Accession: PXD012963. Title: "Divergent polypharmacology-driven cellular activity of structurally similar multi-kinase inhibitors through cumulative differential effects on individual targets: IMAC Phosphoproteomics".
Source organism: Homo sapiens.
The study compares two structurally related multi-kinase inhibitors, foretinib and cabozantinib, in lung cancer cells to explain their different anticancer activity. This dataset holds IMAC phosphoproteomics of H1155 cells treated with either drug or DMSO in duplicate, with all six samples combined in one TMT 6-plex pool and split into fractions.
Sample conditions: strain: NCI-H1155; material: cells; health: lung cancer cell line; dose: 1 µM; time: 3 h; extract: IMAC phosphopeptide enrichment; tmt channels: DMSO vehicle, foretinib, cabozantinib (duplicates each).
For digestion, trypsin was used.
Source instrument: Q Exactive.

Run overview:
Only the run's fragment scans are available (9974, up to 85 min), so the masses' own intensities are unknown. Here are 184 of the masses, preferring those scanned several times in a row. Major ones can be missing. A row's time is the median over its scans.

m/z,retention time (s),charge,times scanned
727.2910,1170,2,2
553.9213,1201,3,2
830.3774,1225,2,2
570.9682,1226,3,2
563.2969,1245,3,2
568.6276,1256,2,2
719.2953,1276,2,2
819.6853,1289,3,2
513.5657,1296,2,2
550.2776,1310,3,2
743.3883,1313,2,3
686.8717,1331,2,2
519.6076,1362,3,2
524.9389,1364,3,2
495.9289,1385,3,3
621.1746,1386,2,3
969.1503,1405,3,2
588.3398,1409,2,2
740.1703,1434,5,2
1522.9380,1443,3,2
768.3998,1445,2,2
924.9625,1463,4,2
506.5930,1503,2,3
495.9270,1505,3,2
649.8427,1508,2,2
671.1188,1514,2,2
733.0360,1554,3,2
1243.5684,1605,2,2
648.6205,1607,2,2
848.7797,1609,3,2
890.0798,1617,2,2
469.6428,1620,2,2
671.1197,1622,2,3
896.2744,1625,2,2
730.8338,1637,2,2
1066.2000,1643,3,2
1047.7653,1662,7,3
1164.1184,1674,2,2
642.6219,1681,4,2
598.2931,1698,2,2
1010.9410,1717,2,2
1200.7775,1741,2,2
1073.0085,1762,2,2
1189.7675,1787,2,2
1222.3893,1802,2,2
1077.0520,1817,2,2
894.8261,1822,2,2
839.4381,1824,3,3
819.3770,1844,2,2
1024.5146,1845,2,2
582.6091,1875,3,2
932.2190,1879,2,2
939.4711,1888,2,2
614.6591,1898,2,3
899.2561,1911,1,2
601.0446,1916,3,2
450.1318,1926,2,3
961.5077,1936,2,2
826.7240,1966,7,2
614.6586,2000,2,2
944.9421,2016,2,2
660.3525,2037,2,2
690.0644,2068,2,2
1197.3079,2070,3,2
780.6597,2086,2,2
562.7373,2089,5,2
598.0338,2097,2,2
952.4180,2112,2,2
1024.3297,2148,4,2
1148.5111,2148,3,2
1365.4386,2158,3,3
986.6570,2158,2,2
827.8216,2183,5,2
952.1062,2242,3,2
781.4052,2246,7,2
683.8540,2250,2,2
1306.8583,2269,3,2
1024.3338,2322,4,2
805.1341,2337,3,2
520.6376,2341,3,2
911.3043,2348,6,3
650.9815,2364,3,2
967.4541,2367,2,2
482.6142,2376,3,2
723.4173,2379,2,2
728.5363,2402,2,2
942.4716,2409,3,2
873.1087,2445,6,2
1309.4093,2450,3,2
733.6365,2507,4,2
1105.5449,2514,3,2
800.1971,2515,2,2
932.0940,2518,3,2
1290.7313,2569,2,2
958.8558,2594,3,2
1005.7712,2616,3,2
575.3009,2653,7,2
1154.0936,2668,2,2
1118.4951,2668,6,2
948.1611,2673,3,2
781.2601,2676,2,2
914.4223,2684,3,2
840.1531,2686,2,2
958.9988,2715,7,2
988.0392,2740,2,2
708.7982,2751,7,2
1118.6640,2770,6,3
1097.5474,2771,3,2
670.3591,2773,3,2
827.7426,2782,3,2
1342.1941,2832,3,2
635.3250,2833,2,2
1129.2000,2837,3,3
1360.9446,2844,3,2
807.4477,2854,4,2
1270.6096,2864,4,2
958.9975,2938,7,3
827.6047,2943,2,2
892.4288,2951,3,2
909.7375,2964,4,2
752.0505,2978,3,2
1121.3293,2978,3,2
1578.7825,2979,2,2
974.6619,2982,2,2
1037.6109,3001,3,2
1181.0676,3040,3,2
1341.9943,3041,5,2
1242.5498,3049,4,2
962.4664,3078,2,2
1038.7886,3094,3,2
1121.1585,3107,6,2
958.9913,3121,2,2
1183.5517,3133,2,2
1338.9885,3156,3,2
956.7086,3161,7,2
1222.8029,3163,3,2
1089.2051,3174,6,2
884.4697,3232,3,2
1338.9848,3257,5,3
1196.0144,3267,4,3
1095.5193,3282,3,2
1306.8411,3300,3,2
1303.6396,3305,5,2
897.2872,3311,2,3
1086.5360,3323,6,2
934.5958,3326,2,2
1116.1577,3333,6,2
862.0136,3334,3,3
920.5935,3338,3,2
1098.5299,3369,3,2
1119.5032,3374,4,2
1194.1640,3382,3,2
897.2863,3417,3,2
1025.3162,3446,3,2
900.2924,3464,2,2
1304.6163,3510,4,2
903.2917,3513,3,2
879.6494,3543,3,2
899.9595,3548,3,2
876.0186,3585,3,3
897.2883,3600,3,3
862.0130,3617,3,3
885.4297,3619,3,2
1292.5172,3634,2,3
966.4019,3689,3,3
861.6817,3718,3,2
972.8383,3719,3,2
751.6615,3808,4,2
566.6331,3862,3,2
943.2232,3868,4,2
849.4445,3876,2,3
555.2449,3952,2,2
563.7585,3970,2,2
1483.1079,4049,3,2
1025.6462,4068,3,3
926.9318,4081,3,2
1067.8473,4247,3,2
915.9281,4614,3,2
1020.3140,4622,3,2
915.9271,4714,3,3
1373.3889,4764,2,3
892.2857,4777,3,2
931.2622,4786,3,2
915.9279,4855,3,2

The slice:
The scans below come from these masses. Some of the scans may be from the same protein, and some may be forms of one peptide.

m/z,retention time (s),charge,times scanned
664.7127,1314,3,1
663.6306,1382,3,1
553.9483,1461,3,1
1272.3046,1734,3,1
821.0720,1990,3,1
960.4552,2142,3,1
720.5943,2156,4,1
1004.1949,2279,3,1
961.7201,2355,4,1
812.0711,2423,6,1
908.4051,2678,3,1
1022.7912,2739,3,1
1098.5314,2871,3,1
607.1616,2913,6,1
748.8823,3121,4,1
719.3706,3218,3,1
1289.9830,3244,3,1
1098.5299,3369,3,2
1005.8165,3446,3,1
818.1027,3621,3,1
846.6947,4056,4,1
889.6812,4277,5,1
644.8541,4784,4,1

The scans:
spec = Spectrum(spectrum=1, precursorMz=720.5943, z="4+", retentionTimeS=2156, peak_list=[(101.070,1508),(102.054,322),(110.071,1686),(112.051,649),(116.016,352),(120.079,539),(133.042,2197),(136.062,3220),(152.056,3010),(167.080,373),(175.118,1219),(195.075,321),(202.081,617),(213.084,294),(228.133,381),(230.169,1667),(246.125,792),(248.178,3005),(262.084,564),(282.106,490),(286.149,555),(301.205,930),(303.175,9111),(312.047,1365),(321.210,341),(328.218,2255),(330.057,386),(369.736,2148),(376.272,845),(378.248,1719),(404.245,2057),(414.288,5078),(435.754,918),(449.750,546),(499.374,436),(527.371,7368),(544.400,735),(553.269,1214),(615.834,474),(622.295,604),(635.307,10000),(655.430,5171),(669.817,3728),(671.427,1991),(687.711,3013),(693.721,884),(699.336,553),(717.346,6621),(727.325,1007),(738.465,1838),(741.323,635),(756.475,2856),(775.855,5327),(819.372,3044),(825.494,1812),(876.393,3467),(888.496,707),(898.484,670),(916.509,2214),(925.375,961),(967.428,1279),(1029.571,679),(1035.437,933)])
Likeliest peptide: [+229.1629]-ALIQTC[+58.0055]LNSPDS[+79.9663]PPRSDPTTDQR 0.90
From: Serum response factor (SRF, P11831)
Fragment annotation: 101.070 [imm(Q)] | 175.118 [y1] | 202.081 [internal NS] | 213.084 [internal PD] | 228.133 [internal LN] | 230.169 [cleaved tag] | 286.149 [y2-NH3] | 301.205 [b1] | 303.175 [y2] | 414.288 [b2] | 499.374 [a3] | 527.371 [b3] | 553.269 [internal PPRSD] | 635.307 [y11 2+] | 655.430 [b4] | 669.817 [y12-H3PO4 2+] | 699.336 [y6-H2O] | 717.346 [y6] | 727.325 [y13-H3PO4 2+] | 738.465 [b5-H2O] | 756.475 [b5] | 775.855 [y14-H3PO4 2+] | 819.372 [y15-H3PO4 2+] | 876.393 [y16-H3PO4 2+] | 925.375 [y16 2+]

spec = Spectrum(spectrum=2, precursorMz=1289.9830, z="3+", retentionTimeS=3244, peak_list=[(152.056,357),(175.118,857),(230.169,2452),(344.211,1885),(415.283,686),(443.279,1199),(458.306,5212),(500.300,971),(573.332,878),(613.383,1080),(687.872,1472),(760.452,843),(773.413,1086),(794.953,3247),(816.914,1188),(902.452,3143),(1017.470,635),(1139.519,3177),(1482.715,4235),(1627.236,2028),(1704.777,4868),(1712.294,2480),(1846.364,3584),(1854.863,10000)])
Likeliest peptide: (tmt)-NVGIFLK(tmt)NEDEEEEEEEK(tmt)DEAEDLLGR as its M+2 isotope 0.95
From: FACT complex subunit SPT16 (SUPT16H, Q9Y5B9)
Fragment annotation: 175.118 [y1] | 230.169 [cleaved tag] | 344.211 [b1] | 415.283 [a2] | 443.279 [b2] | 458.306 [y4] | 500.300 [b3] | 573.332 [y5] | 613.383 [b4] | 687.872 [y10 2+] | 760.452 [b5] | 773.413 [y7] | 794.953 [b10 2+] | 816.914 [y12 2+] | 902.452 [y8] | 1017.470 [y9] | 1139.519 [y17 2+]

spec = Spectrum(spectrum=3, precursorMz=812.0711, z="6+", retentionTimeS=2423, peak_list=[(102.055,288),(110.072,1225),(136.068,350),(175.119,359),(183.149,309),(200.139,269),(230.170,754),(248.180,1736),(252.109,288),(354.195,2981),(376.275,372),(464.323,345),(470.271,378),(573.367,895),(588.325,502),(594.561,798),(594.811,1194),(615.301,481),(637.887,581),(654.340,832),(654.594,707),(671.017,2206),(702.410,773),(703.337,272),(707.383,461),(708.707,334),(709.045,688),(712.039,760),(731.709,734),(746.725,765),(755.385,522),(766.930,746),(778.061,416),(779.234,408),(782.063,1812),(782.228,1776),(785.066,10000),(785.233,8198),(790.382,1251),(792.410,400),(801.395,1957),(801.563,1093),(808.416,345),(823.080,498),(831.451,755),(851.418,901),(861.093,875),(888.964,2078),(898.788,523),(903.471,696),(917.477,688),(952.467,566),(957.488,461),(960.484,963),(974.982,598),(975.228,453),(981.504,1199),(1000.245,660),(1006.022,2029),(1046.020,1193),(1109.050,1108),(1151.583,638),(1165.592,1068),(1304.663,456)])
Likeliest peptide: (tmt)-TGSSLLK(tmt)EEEEDGQEGS(ph)IHNLPLVTSQRPFYDGPM(ox)PTPR as its M+1 isotope 0.45 or (tmt)-TGSSLLK(tmt)EEEEDGQEGSIHNLPLVTSQRPFY(ph)DGPM(ox)PTPR as its M+1 isotope 0.35
The fragments leave the site open.
From: WD repeat and HMG-box DNA-binding protein 1 (WDHD1, O75717), if the peptide is right
Fragment annotation (first sequence): 102.055 [imm(E)] | 110.072 [imm(H)] | 175.119 [y1] | 230.170 [cleaved tag] | 470.271 [y4] | 573.367 [b7 2+] | 637.887 [b8 2+] | 702.410 [b9 2+] | 707.383 [y7-CH4SO] | 766.930 [b10 2+] | 831.451 [b11 2+] | 888.964 [b12 2+] | 917.477 [b13 2+] | 981.504 [b14 2+] | 1046.020 [b15 2+] | 1109.050 [b17-H3PO4 2+] | 1151.583 [y20 2+] | 1165.592 [b18-H3PO4 2+]

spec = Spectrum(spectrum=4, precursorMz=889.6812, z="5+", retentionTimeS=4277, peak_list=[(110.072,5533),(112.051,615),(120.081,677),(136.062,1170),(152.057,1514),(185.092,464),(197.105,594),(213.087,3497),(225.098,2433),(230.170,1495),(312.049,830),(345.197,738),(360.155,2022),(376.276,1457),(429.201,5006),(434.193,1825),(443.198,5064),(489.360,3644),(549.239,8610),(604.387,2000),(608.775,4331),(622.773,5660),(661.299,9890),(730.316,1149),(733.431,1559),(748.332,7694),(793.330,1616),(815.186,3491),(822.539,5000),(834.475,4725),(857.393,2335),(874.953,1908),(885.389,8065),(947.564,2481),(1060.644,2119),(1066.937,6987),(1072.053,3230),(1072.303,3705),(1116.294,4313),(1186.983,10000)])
Likeliest peptide: (tmt)-DGSGDSHPDFPEDADIDLK(tmt)DVDK(tmt)ILLITEDLK(tmt) as its M+2 isotope 0.99
From: Peptidyl-prolyl cis-trans isomerase D (PPID, Q08752)
Fragment annotation: 110.072 [imm(H)] | 120.081 [imm(F)] | 185.092 [internal PD-CO] | 197.105 [internal SH-CO] | 213.087 [internal PD] | 225.098 [internal SH] | 230.170 [cleaved tag] | 345.197 [b1] | 360.155 [internal PDF] | 376.276 [y1] | 434.193 [b7-H2O 2+] | 443.198 [b7 2+] | 489.360 [y2] | 549.239 [b9 2+] | 604.387 [y3] | 622.773 [b10 2+] | 661.299 [b5] | 730.316 [b6-H2O] | 733.431 [y4] | 748.332 [b6] | 793.330 [b13 2+] | 815.186 [y15 3+] | 822.539 [y10 2+] | 834.475 [y5] | 857.393 [a7] | 885.389 [b7] | 947.564 [y6] | 1060.644 [y7]

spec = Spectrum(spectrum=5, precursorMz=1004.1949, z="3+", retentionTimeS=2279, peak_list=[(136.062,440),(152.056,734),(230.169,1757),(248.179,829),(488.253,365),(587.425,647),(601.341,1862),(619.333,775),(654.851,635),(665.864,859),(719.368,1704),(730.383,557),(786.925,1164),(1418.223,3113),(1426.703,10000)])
Likeliest peptide: (tmt)-K(tmt)FEEMNAELEENK(tmt)ELAQNR as its M+1 isotope 0.55 or (tmt)-K(tmt)FEEMNAELEEN(deam)K(tmt)ELAQNR 0.40
Either deamidation, or the instrument picked a heavier isotope.
From: E3 ubiquitin-protein ligase BRE1A (RNF20, Q5VTR2)
Fragment annotation (first sequence): 230.169 [cleaved tag] | 488.253 [y4] | 587.425 [b1] | 601.341 [y5] | 619.333 [b6 2+] | 654.851 [b7 2+] | 665.864 [y9 2+] | 719.368 [b8 2+] | 730.383 [y6] | 786.925 [y11 2+] | 1418.223 [b18 2+]

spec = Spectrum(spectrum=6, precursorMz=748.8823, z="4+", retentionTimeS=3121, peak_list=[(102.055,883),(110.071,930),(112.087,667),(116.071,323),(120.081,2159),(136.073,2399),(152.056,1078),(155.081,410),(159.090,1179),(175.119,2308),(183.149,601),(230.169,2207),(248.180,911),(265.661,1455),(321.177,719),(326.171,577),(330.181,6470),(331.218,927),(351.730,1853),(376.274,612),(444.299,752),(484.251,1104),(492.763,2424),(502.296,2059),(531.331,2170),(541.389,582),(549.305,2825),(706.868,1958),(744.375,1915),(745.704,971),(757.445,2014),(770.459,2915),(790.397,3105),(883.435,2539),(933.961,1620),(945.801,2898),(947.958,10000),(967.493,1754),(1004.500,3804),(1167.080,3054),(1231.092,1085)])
Likeliest peptide: (tmt)-TLSPEFNERFEWELPLDEAQRR as its M+1 isotope 0.99
From: Extended synaptotagmin-1 (ESYT1, Q9BSJ8)
Fragment annotation: 102.055 [imm(E)] | 112.087 [imm(R-NH3)] | 120.081 [imm(F)] | 159.090 [imm(W)] | 175.119 [y1] | 230.169 [cleaved tag] | 265.661 [y4 2+] | 321.177 [y5-H2O 2+] | 326.171 [internal PLD] | 330.181 [y5 2+] | 331.218 [b1] | 444.299 [b2] | 484.251 [y8-NH3 2+] | 492.763 [y8 2+] | 531.331 [b3] | 549.305 [y9 2+] | 706.868 [y11 2+] | 744.375 [precursor-NH3 4+] | 745.704 [y17 3+] | 790.397 [b11 2+] | 883.435 [b12 2+] | 947.958 [b13 2+] | 967.493 [y8-NH3] | 1004.500 [b14 2+] | 1167.080 [b17 2+] | 1231.092 [y19 2+]

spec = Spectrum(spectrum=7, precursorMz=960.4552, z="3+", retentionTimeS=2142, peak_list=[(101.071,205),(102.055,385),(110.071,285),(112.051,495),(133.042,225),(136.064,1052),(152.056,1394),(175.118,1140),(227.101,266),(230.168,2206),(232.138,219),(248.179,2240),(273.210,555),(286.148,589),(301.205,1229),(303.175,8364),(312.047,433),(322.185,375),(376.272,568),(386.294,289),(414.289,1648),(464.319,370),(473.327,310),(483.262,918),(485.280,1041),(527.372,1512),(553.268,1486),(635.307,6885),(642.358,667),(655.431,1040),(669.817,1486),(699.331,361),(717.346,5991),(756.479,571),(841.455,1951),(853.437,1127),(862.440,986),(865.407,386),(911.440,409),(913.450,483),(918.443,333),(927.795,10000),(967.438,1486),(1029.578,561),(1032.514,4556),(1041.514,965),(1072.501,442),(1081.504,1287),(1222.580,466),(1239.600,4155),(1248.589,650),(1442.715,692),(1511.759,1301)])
The same neutral mass as scan 1, in a different charge state and at about the same time. Shared peaks include scan 1's b2, b3, b4, b5, y1, y2, y6 and y11 2+.
Likeliest peptide: [+229.1629]-ALIQTC[+58.0055]LNSPDS[+79.9663]PPRSDPTTDQR 0.90
From: Serum response factor (SRF, P11831)
Fragment annotation: 101.071 [imm(Q)] | 175.118 [y1] | 230.168 [cleaved tag] | 273.210 [a1] | 286.148 [y2-NH3] | 301.205 [b1] | 303.175 [y2] | 386.294 [a2] | 414.289 [b2] | 527.372 [b3] | 553.268 [internal PPRSD] | 635.307 [y11 2+] | 655.431 [b4] | 669.817 [y12-H3PO4 2+] | 699.331 [y6-H2O] | 717.346 [y6] | 756.479 [b5] | 927.795 [precursor-H3PO4 3+]

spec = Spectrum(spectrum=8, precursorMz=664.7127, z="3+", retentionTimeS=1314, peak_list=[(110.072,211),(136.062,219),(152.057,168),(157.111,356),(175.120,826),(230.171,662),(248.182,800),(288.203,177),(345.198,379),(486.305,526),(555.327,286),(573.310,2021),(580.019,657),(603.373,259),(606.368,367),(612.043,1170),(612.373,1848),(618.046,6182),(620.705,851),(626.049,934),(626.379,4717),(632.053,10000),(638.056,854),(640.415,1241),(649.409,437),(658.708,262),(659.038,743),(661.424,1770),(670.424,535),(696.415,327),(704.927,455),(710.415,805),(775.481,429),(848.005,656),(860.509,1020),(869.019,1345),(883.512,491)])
Likeliest peptide: (tmt)-DLDK(tmt)PRRS(ph)PTLR 0.99
From: Pre-mRNA-splicing factor 38A (PRPF38A, Q8NAV1)
Fragment annotation: 175.120 [y1] | 230.171 [cleaved tag] | 288.203 [y2] | 345.198 [b1] | 486.305 [y4] | 555.327 [y5-H3PO4] | 573.310 [b3] | 632.053 [precursor-H3PO4 3+] | 658.708 [precursor-H2O 3+] | 659.038 [precursor-NH3 3+] | 661.424 [y9-H3PO4 2+] | 670.424 [b7 2+] | 704.927 [b8-H3PO4 2+] | 710.415 [y9 2+] | 775.481 [y11-H3PO4 2+] | 860.509 [b11-H3PO4 2+]

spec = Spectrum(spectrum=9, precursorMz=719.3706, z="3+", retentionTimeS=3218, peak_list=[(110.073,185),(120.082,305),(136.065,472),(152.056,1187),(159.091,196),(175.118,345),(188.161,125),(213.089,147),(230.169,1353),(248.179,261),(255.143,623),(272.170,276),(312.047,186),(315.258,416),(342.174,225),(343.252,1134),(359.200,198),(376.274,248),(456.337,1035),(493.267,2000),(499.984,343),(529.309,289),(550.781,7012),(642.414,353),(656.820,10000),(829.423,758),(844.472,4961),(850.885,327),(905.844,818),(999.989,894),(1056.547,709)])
Likeliest peptide: (tmt)-LLWSDPDDRGGWGISPR 0.99
From: Serine/threonine-protein phosphatase 2A catalytic subunit beta isoform (PPP2CB, P62714) (or a close relative)
Fragment annotation: 159.091 [imm(W)] | 175.118 [y1] | 230.169 [cleaved tag] | 255.143 [y2-NH3] | 272.170 [y2] | 315.258 [a1] | 342.174 [y3-NH3] | 343.252 [b1] | 359.200 [y3] | 456.337 [b2] | 493.267 [y9 2+] | 529.309 [y5] | 550.781 [y10 2+] | 642.414 [b3] | 656.820 [y12 2+] | 829.423 [y8] | 844.472 [b5] | 850.885 [y15 2+] | 1056.547 [b7]

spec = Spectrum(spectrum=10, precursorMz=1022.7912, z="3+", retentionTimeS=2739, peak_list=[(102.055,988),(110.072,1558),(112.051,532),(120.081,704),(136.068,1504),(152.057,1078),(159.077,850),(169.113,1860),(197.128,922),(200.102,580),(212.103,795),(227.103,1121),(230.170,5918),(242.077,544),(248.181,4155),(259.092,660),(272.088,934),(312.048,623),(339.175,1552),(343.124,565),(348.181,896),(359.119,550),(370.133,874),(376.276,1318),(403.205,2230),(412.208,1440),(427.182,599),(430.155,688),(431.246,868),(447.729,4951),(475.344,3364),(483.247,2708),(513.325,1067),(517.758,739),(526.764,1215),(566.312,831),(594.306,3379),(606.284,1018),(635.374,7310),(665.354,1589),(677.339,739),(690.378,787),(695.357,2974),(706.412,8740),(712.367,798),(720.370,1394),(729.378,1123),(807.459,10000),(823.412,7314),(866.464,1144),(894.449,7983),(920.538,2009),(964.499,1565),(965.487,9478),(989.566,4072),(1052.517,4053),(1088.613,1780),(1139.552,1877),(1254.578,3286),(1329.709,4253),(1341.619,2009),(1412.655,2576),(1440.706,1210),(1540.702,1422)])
Likeliest peptide: [+229.1629]-GGSYTQAASSDSAQGSDVS[+79.9663]LT[+79.9663]AC[+58.0055]K[+229.1629]V 0.50 or [+229.1629]-GGSYTQAASSDSAQGS[+79.9663]DVS[+79.9663]LTAC[+58.0055]K[+229.1629]V 0.20 or [+229.1629]-GGSYTQAASSDSAQGS[+79.9663]DVSLT[+79.9663]AC[+58.0055]K[+229.1629]V 0.15
The fragments leave the site open.
From: HLA class I histocompatibility antigen, A alpha chain (HLA-A, P04439)
Fragment annotation (first sequence): 230.170 [cleaved tag] | 431.246 [b3] | 475.344 [y2] | 566.312 [a4] | 594.306 [b4] | 677.339 [b5-H2O] | 690.378 [y4-NH3] | 695.357 [b5] | 823.412 [b6] | 894.449 [b7] | 965.487 [b8] | 1052.517 [b9] | 1139.552 [b10] | 1254.578 [b11] | 1341.619 [b12] | 1412.655 [b13] | 1540.702 [b14]

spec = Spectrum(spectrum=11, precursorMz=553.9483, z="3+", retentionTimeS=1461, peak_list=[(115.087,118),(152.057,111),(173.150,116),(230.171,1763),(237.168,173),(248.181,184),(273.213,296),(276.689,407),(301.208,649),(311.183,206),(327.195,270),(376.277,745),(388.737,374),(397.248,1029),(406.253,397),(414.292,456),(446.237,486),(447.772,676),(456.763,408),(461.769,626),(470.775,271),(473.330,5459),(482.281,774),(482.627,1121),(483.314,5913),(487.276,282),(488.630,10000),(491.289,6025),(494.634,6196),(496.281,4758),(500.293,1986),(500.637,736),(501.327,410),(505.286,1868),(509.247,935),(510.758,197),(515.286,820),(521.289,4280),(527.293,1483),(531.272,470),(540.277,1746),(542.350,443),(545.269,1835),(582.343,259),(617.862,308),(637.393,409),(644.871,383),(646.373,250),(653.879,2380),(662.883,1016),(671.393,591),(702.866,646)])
Likeliest peptide: (tmt)-ALS(ph)PGRES(ph)PK(tmt) 0.99
From: T-box transcription factor TBX2 (TBX2, Q13207)
Fragment annotation: 230.171 [cleaved tag] | 237.168 [y2 2+] | 273.213 [a1] | 301.208 [b1] | 311.183 [internal PGR] | 376.277 [y1] | 397.248 [b6-H3PO4 2+] | 414.292 [b2] | 446.237 [b6 2+] | 461.769 [b7-H3PO4 2+] | 473.330 [y2] | 483.314 [b3-H3PO4] | 491.289 [y7-H3PO4 2+] | 510.758 [b7 2+] | 521.289 [precursor-H3PO4 3+] | 531.272 [y7-H2O 2+] | 540.277 [y7 2+] | 542.350 [y3-H3PO4] | 545.269 [b8-H3PO4 2+] | 637.393 [b5-H3PO4] | 671.393 [y4-H3PO4]

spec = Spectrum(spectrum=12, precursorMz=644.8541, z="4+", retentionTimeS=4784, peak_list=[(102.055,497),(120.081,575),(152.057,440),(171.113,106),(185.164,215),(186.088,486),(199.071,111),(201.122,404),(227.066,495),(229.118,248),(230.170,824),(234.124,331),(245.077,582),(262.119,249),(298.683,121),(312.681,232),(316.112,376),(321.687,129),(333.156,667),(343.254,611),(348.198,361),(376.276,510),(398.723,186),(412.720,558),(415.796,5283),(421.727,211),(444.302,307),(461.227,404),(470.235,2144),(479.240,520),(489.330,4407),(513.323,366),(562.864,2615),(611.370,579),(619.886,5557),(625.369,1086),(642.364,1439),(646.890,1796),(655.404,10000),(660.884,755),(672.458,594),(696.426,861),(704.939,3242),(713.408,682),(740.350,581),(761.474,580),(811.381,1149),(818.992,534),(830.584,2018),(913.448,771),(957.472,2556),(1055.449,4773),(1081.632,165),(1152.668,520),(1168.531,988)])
Likeliest peptide: (tmt)-ITS(ph)EAEDLVANFFPK(tmt)K(tmt) 0.95
From: Proteasome activator complex subunit 3 (PSME3, P61289)
Fragment annotation: 102.055 [imm(E)] | 120.081 [imm(F)] | 171.113 [internal VA] | 186.088 [internal AN] | 201.122 [internal DL-CO] | 227.066 [internal ED-H2O] | 229.118 [internal DL] | 230.170 [cleaved tag] | 234.124 [internal NF-CO] | 245.077 [internal ED] | 262.119 [internal NF] | 316.112 [internal AED] | 333.156 [internal ANF] | 343.254 [b1] | 376.276 [y1] | 415.796 [y3 2+] | 444.302 [b2] | 489.330 [y4 2+] | 513.323 [b3-H3PO4] | 562.864 [y5 2+] | 611.370 [y6-NH3 2+] | 619.886 [y6 2+] | 642.364 [b4-H3PO4] | 646.890 [y7-NH3 2+] | 655.404 [y7 2+] | 696.426 [y8-NH3 2+] | 704.939 [y8 2+] | 713.408 [b5-H3PO4] | 761.474 [y9 2+] | 811.381 [b5] | 818.992 [y10 2+] | 830.584 [y3] | 957.472 [b7-H3PO4] | 1055.449 [b7] | 1168.531 [b8]

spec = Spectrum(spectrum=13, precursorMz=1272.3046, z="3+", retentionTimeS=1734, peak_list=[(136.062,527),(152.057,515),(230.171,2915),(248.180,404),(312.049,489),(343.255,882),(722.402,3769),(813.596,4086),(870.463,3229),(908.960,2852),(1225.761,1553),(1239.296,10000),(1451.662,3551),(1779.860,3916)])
Likeliest peptide: (tmt)-LLK(tmt)PGEEPS(ph)EYTDEEDTK(tmt)DHNK(tmt)QD as its M+1 isotope 0.60 or (tmt)-LLK(tmt)PGEEPSEYT(ph)DEEDTK(tmt)DHNK(tmt)QD as its M+1 isotope 0.15 or (tmt)-LLK(tmt)PGEEPSEY(ph)TDEEDTK(tmt)DHNK(tmt)QD as its M+1 isotope 0.10
The fragments leave the site open.
From: Membrane-associated progesterone receptor component 2 (PGRMC2, O15173)
Fragment annotation (first sequence): 230.171 [cleaved tag] | 343.255 [b1] | 722.402 [y8 2+] | 813.596 [b3] | 870.463 [y5] | 908.960 [y11 2+] | 1225.761 [b7]

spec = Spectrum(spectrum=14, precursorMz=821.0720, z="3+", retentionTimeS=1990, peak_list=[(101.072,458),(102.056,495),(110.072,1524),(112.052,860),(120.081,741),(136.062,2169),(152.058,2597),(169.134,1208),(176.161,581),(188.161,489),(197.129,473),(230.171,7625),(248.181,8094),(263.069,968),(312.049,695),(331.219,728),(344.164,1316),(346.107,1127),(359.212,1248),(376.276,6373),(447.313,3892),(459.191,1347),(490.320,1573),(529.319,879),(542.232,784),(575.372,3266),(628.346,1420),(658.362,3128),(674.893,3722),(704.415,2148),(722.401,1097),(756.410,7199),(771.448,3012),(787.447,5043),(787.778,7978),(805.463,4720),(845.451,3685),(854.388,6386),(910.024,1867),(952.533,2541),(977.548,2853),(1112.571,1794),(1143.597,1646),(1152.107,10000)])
Likeliest peptide: (tmt)-SLS(ph)EQPVM(ox)DTATATEQAK(tmt) 0.85 or (tmt)-S(ph)LSEQPVM(ox)DTATATEQAK(tmt) 0.10
The fragments leave the site open.
From: Negative elongation factor E (NELFE, P18615)
Fragment annotation (first sequence): 101.072 [imm(Q)] | 102.056 [imm(E)] | 230.171 [cleaved tag] | 344.164 [internal PVM(ox)] | 376.276 [y1] | 447.313 [y2] | 459.191 [internal PVM(ox)D] | 575.372 [y3] | 628.346 [b4-H3PO4] | 704.415 [y4] | 756.410 [b5-H3PO4] | 787.447 [y5-H2O] | 805.463 [y5] | 854.388 [b5] | 952.533 [b7-H3PO4] | 977.548 [y7]

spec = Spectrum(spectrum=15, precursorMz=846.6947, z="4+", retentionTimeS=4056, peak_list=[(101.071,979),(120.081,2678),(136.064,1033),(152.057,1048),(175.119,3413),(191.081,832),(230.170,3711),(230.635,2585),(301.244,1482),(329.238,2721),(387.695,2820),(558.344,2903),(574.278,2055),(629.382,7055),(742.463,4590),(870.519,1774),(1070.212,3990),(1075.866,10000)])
Likeliest peptide: [+229.1629]-VTQAIQSFC[+58.0055]LEK[+229.1629]IEEMLENAERER as its M+1 isotope 0.90
From: Double-strand break repair protein MRE11 (MRE11, P49959)
Fragment annotation: 101.071 [imm(Q)] | 120.081 [imm(F)] | 175.119 [y1] | 230.170 [cleaved tag] | 230.635 [y3 2+] | 301.244 [a1] | 329.238 [b1] | 387.695 [y6 2+] | 558.344 [b3] | 574.278 [y9 2+] | 629.382 [b4] | 742.463 [b5] | 870.519 [b6] | 1070.212 [b23 3+]

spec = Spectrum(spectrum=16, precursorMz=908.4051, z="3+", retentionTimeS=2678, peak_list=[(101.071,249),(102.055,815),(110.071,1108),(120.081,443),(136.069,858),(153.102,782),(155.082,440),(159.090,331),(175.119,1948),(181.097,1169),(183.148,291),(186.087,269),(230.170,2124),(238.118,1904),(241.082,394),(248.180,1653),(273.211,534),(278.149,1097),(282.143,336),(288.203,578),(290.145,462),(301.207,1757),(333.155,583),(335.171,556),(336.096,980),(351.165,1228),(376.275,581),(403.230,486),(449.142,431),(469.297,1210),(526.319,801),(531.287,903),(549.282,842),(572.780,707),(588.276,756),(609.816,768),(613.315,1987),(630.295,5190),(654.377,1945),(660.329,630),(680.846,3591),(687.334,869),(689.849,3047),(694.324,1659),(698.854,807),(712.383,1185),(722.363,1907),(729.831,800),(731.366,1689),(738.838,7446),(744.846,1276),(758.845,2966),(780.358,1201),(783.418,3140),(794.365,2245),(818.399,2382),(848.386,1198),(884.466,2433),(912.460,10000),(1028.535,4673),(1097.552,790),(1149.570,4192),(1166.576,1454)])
Likeliest peptide: (tmt)-APAGQEEPGT(ph)PPSS(ph)PLSAEQLDR 0.95
From: Uracil-DNA glycosylase (UNG, P13051)
Fragment annotation: 101.071 [imm(Q)] | 102.055 [imm(E)] | 155.082 [internal PG] | 175.119 [y1] | 186.087 [internal GQ] | 230.170 [cleaved tag] | 273.211 [a1] | 282.143 [internal PPS] | 290.145 [y2] | 301.207 [b1] | 336.096 [internal PGT(ph)] | 403.230 [y3] | 449.142 [internal PPSS(ph)] | 469.297 [b3] | 526.319 [b4] | 531.287 [y4] | 549.282 [y10-H3PO4 2+] | 654.377 [b5] | 660.329 [y5] | 689.849 [y13-H3PO4 2+] | 729.831 [y13-H2O 2+] | 731.366 [y6] | 738.838 [y13 2+] | 780.358 [y14-H3PO4 2+] | 783.418 [b6] | 818.399 [y7] | 884.466 [a7] | 912.460 [b7] | 1028.535 [y9] | 1097.552 [y10-H3PO4] | 1149.570 [b10-H3PO4]

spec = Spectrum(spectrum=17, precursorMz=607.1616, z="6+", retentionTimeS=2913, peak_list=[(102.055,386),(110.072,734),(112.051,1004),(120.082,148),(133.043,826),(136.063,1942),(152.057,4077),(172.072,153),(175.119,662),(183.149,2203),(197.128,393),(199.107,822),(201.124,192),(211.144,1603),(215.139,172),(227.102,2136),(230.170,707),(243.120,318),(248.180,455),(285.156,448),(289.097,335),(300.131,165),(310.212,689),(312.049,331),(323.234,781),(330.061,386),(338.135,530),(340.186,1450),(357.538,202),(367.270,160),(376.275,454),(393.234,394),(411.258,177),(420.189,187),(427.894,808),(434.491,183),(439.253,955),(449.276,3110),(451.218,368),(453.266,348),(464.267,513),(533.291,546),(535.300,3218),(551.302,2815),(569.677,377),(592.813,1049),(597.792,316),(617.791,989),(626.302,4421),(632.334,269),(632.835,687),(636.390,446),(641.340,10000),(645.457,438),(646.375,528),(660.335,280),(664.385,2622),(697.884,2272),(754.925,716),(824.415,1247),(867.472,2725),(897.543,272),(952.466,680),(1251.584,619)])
Likeliest peptide: unassigned

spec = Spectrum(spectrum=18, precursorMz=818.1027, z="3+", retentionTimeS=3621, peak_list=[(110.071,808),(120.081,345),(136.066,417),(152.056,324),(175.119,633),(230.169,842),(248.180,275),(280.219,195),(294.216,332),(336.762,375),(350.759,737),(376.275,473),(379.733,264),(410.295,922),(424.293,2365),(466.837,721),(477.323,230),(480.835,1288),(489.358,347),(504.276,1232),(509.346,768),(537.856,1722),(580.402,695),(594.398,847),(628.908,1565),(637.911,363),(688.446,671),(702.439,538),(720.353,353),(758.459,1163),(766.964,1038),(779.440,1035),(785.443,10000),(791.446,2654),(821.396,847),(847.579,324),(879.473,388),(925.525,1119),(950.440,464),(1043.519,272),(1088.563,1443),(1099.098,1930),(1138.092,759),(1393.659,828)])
Likeliest peptide: (tmt)-K(tmt)LFIGGLS(ph)FETTDESLR as its M+1 isotope 0.99
From: Heterogeneous nuclear ribonucleoprotein A1 (HNRNPA1, P09651) (or a close relative)
Fragment annotation: 120.081 [imm(F)] | 175.119 [y1] | 230.169 [cleaved tag] | 294.216 [b1 2+] | 350.759 [b2 2+] | 424.293 [b3 2+] | 480.835 [b4 2+] | 504.276 [y4] | 509.346 [b5 2+] | 537.856 [b6 2+] | 594.398 [b7 2+] | 628.908 [b8-H3PO4 2+] | 702.439 [b9-H3PO4 2+] | 720.353 [y6] | 766.964 [b10-H3PO4 2+] | 821.396 [y7] | 847.579 [b3] | 925.525 [b13-H3PO4 2+] | 950.440 [y8] | 1393.659 [y13-H3PO4]

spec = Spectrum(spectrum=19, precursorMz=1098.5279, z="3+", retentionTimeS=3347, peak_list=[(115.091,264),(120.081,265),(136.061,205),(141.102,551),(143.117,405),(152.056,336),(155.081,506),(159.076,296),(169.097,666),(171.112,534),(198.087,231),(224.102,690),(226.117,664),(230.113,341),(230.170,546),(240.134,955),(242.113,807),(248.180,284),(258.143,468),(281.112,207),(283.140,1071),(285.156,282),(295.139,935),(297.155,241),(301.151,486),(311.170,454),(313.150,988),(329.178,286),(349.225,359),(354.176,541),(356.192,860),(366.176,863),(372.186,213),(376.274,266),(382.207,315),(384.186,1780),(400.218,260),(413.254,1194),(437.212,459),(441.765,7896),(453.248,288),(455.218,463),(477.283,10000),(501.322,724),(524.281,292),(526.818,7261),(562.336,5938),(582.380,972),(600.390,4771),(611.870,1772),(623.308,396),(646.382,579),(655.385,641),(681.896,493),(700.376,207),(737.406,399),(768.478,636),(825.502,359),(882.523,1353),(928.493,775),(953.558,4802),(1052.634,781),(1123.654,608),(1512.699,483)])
Likeliest peptide: no reliable match

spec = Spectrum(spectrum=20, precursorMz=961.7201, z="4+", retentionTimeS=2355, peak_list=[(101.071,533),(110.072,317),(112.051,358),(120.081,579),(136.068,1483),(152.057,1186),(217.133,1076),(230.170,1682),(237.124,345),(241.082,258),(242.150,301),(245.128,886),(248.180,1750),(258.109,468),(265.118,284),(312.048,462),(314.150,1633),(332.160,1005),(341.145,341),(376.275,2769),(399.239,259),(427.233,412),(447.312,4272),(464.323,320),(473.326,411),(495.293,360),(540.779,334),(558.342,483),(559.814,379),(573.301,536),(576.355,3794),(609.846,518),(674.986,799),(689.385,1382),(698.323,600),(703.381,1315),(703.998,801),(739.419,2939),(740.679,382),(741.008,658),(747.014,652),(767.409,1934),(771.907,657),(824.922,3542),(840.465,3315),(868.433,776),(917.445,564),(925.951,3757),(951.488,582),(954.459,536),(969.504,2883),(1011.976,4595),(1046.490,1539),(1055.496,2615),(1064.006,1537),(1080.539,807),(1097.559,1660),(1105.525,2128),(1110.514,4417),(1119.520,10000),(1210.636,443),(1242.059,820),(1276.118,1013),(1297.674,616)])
Likeliest peptide: [+229.1629]-C[+58.0055]K[+229.1629]LEEM[+15.9949]GFQDSDGDSQPFSLQETYEAK[+229.1629] 0.90
From: Septin-8 (SEPTIN8, Q92599)
Fragment annotation: 101.071 [imm(Q)] | 120.081 [imm(F)] | 230.170 [cleaved tag] | 314.150 [internal PFS-H2O] | 332.160 [internal PFS] | 376.275 [y1] | 447.312 [y2] | 540.779 [y7-NH3 2+] | 558.342 [y3-H2O] | 573.301 [internal PFSLQ] | 576.355 [y3] | 739.419 [y4] | 840.465 [y5] | 951.488 [y6-H2O] | 969.504 [y6] | 1080.539 [y7-NH3] | 1097.559 [y7] | 1210.636 [y8] | 1297.674 [y9]

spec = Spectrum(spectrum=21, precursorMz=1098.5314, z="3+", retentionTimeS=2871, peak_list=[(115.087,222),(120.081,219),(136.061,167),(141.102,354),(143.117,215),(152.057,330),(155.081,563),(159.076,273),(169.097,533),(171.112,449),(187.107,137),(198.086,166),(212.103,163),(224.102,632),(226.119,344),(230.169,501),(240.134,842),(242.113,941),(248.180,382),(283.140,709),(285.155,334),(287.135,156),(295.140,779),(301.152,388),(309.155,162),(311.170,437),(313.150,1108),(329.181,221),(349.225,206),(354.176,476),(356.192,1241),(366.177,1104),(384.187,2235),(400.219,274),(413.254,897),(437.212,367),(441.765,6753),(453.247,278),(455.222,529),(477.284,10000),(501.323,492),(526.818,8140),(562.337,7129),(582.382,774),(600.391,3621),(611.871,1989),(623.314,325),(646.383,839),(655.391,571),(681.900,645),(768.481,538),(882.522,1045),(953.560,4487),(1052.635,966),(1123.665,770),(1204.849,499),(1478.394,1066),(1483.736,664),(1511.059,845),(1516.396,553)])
Likeliest peptide: unidentified

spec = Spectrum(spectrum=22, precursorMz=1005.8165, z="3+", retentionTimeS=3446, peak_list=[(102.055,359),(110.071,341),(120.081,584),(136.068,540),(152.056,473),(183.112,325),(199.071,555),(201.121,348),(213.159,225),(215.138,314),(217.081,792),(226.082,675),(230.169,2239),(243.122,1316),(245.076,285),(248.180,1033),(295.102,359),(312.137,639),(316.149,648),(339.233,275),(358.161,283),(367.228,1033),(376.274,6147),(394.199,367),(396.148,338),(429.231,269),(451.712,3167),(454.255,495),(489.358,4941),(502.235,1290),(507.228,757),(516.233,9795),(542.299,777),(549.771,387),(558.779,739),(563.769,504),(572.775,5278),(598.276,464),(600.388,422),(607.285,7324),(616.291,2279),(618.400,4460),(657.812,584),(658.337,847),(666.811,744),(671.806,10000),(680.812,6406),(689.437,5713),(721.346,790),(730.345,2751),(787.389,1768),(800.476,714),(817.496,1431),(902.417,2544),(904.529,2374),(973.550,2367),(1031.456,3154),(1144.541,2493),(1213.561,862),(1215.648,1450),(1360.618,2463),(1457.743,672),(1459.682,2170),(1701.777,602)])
Likeliest peptide: (tmt)-HSGFEDELSEVLENQS(ph)SQAELK(tmt) as its M+1 isotope 0.95
From: Chromogranin-A (CHGA, P10645)
Fragment annotation: 102.055 [imm(E)] | 110.071 [imm(H)] | 120.081 [imm(F)] | 183.112 [internal LS-H2O] | 199.071 [internal SE-H2O] | 201.121 [internal LS] | 213.159 [internal VL] | 217.081 [internal SE] | 230.169 [cleaved tag] | 245.076 [internal ED] | 316.149 [internal SEV] | 339.233 [a1] | 358.161 [internal DEL] | 367.228 [b1] | 376.274 [y1] | 394.199 [b5 2+] | 429.231 [internal LSEV] | 451.712 [b6 2+] | 454.255 [b2] | 489.358 [y2] | 507.228 [b7-H2O 2+] | 516.233 [b7 2+] | 563.769 [b8-H2O 2+] | 572.775 [b8 2+] | 600.388 [y3-H2O] | 607.285 [b9-H2O 2+] | 616.291 [b9 2+] | 618.400 [y3] | 671.806 [b10-H2O 2+] | 680.812 [b10 2+] | 689.437 [y4] | 721.346 [b11-H2O 2+] | 730.345 [b11 2+] | 787.389 [b5] | 800.476 [y5-NH3] | 817.496 [y5] | 902.417 [b6] | 904.529 [y6] | 973.550 [y7-H3PO4] | 1031.456 [b7] | 1144.541 [b8] | 1213.561 [b9-H2O] | 1215.648 [y9-H3PO4] | 1360.618 [b10] | 1459.682 [b11]

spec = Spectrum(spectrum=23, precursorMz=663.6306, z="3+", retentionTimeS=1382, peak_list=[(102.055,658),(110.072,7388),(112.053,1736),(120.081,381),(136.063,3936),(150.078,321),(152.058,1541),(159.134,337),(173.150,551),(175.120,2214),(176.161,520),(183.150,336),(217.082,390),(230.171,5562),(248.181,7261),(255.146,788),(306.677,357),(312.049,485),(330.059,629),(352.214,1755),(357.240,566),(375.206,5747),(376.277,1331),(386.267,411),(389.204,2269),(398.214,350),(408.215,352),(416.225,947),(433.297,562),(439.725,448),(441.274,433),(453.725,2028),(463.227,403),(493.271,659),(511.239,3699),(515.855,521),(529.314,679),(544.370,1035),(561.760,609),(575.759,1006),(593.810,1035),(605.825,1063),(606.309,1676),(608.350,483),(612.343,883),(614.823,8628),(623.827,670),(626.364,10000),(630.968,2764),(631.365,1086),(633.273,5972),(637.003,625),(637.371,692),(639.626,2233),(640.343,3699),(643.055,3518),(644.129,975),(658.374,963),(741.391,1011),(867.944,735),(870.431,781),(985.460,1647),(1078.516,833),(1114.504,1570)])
Likeliest peptide: (tmt)-HGS(ph)FHEDEDPIGSPR 0.99
From: Msx2-interacting protein (SPEN, Q96T58)
Fragment annotation: 102.055 [imm(E)] | 110.072 [imm(H)] | 120.081 [imm(F)] | 175.120 [y1] | 230.171 [cleaved tag] | 255.146 [y2-NH3] | 389.204 [b5-H3PO4 2+] | 398.214 [y4-H2O] | 416.225 [y4] | 453.725 [b6-H3PO4 2+] | 493.271 [b3-H3PO4] | 511.239 [b7-H3PO4 2+] | 529.314 [y5] | 575.759 [b8-H3PO4 2+] | 608.350 [y6-H2O] | 626.364 [y6] | 630.968 [precursor-H3PO4 3+] | 633.273 [b9-H3PO4 2+] | 640.343 [b4-H3PO4] | 741.391 [y7] | 870.431 [y8] | 985.460 [y9] | 1114.504 [y10]

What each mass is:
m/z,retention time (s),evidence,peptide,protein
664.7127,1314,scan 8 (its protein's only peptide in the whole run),(tmt)-DLDK(tmt)PRRS(ph)PTLR,PRPF38A (rests on one peptide)
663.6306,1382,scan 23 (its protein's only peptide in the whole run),(tmt)-HGS(ph)FHEDEDPIGSPR,SPEN (rests on one peptide)
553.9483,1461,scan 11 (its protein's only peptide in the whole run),(tmt)-ALS(ph)PGRES(ph)PK(tmt),TBX2 (rests on one peptide)
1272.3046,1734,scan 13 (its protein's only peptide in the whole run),(tmt)-LLK(tmt)PGEEPS(ph)EYTDEEDTK(tmt)DHNK(tmt)QD as its M+1 isotope (site uncertain),PGRMC2 (rests on one peptide)
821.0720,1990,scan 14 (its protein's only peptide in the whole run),(tmt)-SLS(ph)EQPVM(ox)DTATATEQAK(tmt) (site uncertain),NELFE (rests on one peptide)
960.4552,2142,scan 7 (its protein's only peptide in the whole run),[+229.1629]-ALIQTC[+58.0055]LNSPDS[+79.9663]PPRSDPTTDQR,SRF (rests on one peptide)
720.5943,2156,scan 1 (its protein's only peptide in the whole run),[+229.1629]-ALIQTC[+58.0055]LNSPDS[+79.9663]PPRSDPTTDQR,SRF (rests on one peptide)
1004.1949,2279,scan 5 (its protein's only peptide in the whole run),(tmt)-K(tmt)FEEMNAELEENK(tmt)ELAQNR as its M+1 isotope (uncertain),RNF20 (rests on one peptide)
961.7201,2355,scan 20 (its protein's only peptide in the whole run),[+229.1629]-C[+58.0055]K[+229.1629]LEEM[+15.9949]GFQDSDGDSQPFSLQETYEAK[+229.1629],SEPTIN8 (rests on one peptide)
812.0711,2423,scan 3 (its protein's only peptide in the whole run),(tmt)-TGSSLLK(tmt)EEEEDGQEGS(ph)IHNLPLVTSQRPFYDGPM(ox)PTPR as its M+1 isotope (only a guess),"WDHD1, if the peptide is right (rests on one peptide)"
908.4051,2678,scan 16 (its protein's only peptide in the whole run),(tmt)-APAGQEEPGT(ph)PPSS(ph)PLSAEQLDR,UNG (rests on one peptide)
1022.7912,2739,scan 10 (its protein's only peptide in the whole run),[+229.1629]-GGSYTQAASSDSAQGSDVS[+79.9663]LT[+79.9663]AC[+58.0055]K[+229.1629]V (site uncertain),HLA-A (rests on one peptide)
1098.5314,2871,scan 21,unassigned,-
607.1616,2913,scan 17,unassigned,-
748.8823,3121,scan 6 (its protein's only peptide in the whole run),(tmt)-TLSPEFNERFEWELPLDEAQRR as its M+1 isotope,ESYT1 (rests on one peptide)
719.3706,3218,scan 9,(tmt)-LLWSDPDDRGGWGISPR,PPP2CB (or a close relative)
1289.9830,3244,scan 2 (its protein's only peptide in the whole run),(tmt)-NVGIFLK(tmt)NEDEEEEEEEK(tmt)DEAEDLLGR as its M+2 isotope,SUPT16H (rests on one peptide)
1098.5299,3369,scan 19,unassigned,-
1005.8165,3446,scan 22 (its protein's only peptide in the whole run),(tmt)-HSGFEDELSEVLENQS(ph)SQAELK(tmt) as its M+1 isotope,CHGA (rests on one peptide)
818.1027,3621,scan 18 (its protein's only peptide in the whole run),(tmt)-K(tmt)LFIGGLS(ph)FETTDESLR as its M+1 isotope,HNRNPA1 (or a close relative) (rests on one peptide)
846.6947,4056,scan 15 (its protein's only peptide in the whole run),[+229.1629]-VTQAIQSFC[+58.0055]LEK[+229.1629]IEEMLENAERER as its M+1 isotope,MRE11 (rests on one peptide)
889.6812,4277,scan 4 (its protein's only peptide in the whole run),(tmt)-DGSGDSHPDFPEDADIDLK(tmt)DVDK(tmt)ILLITEDLK(tmt) as its M+2 isotope,PPID (rests on one peptide)
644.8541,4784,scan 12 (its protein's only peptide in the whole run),(tmt)-ITS(ph)EAEDLVANFFPK(tmt)K(tmt),PSME3 (rests on one peptide)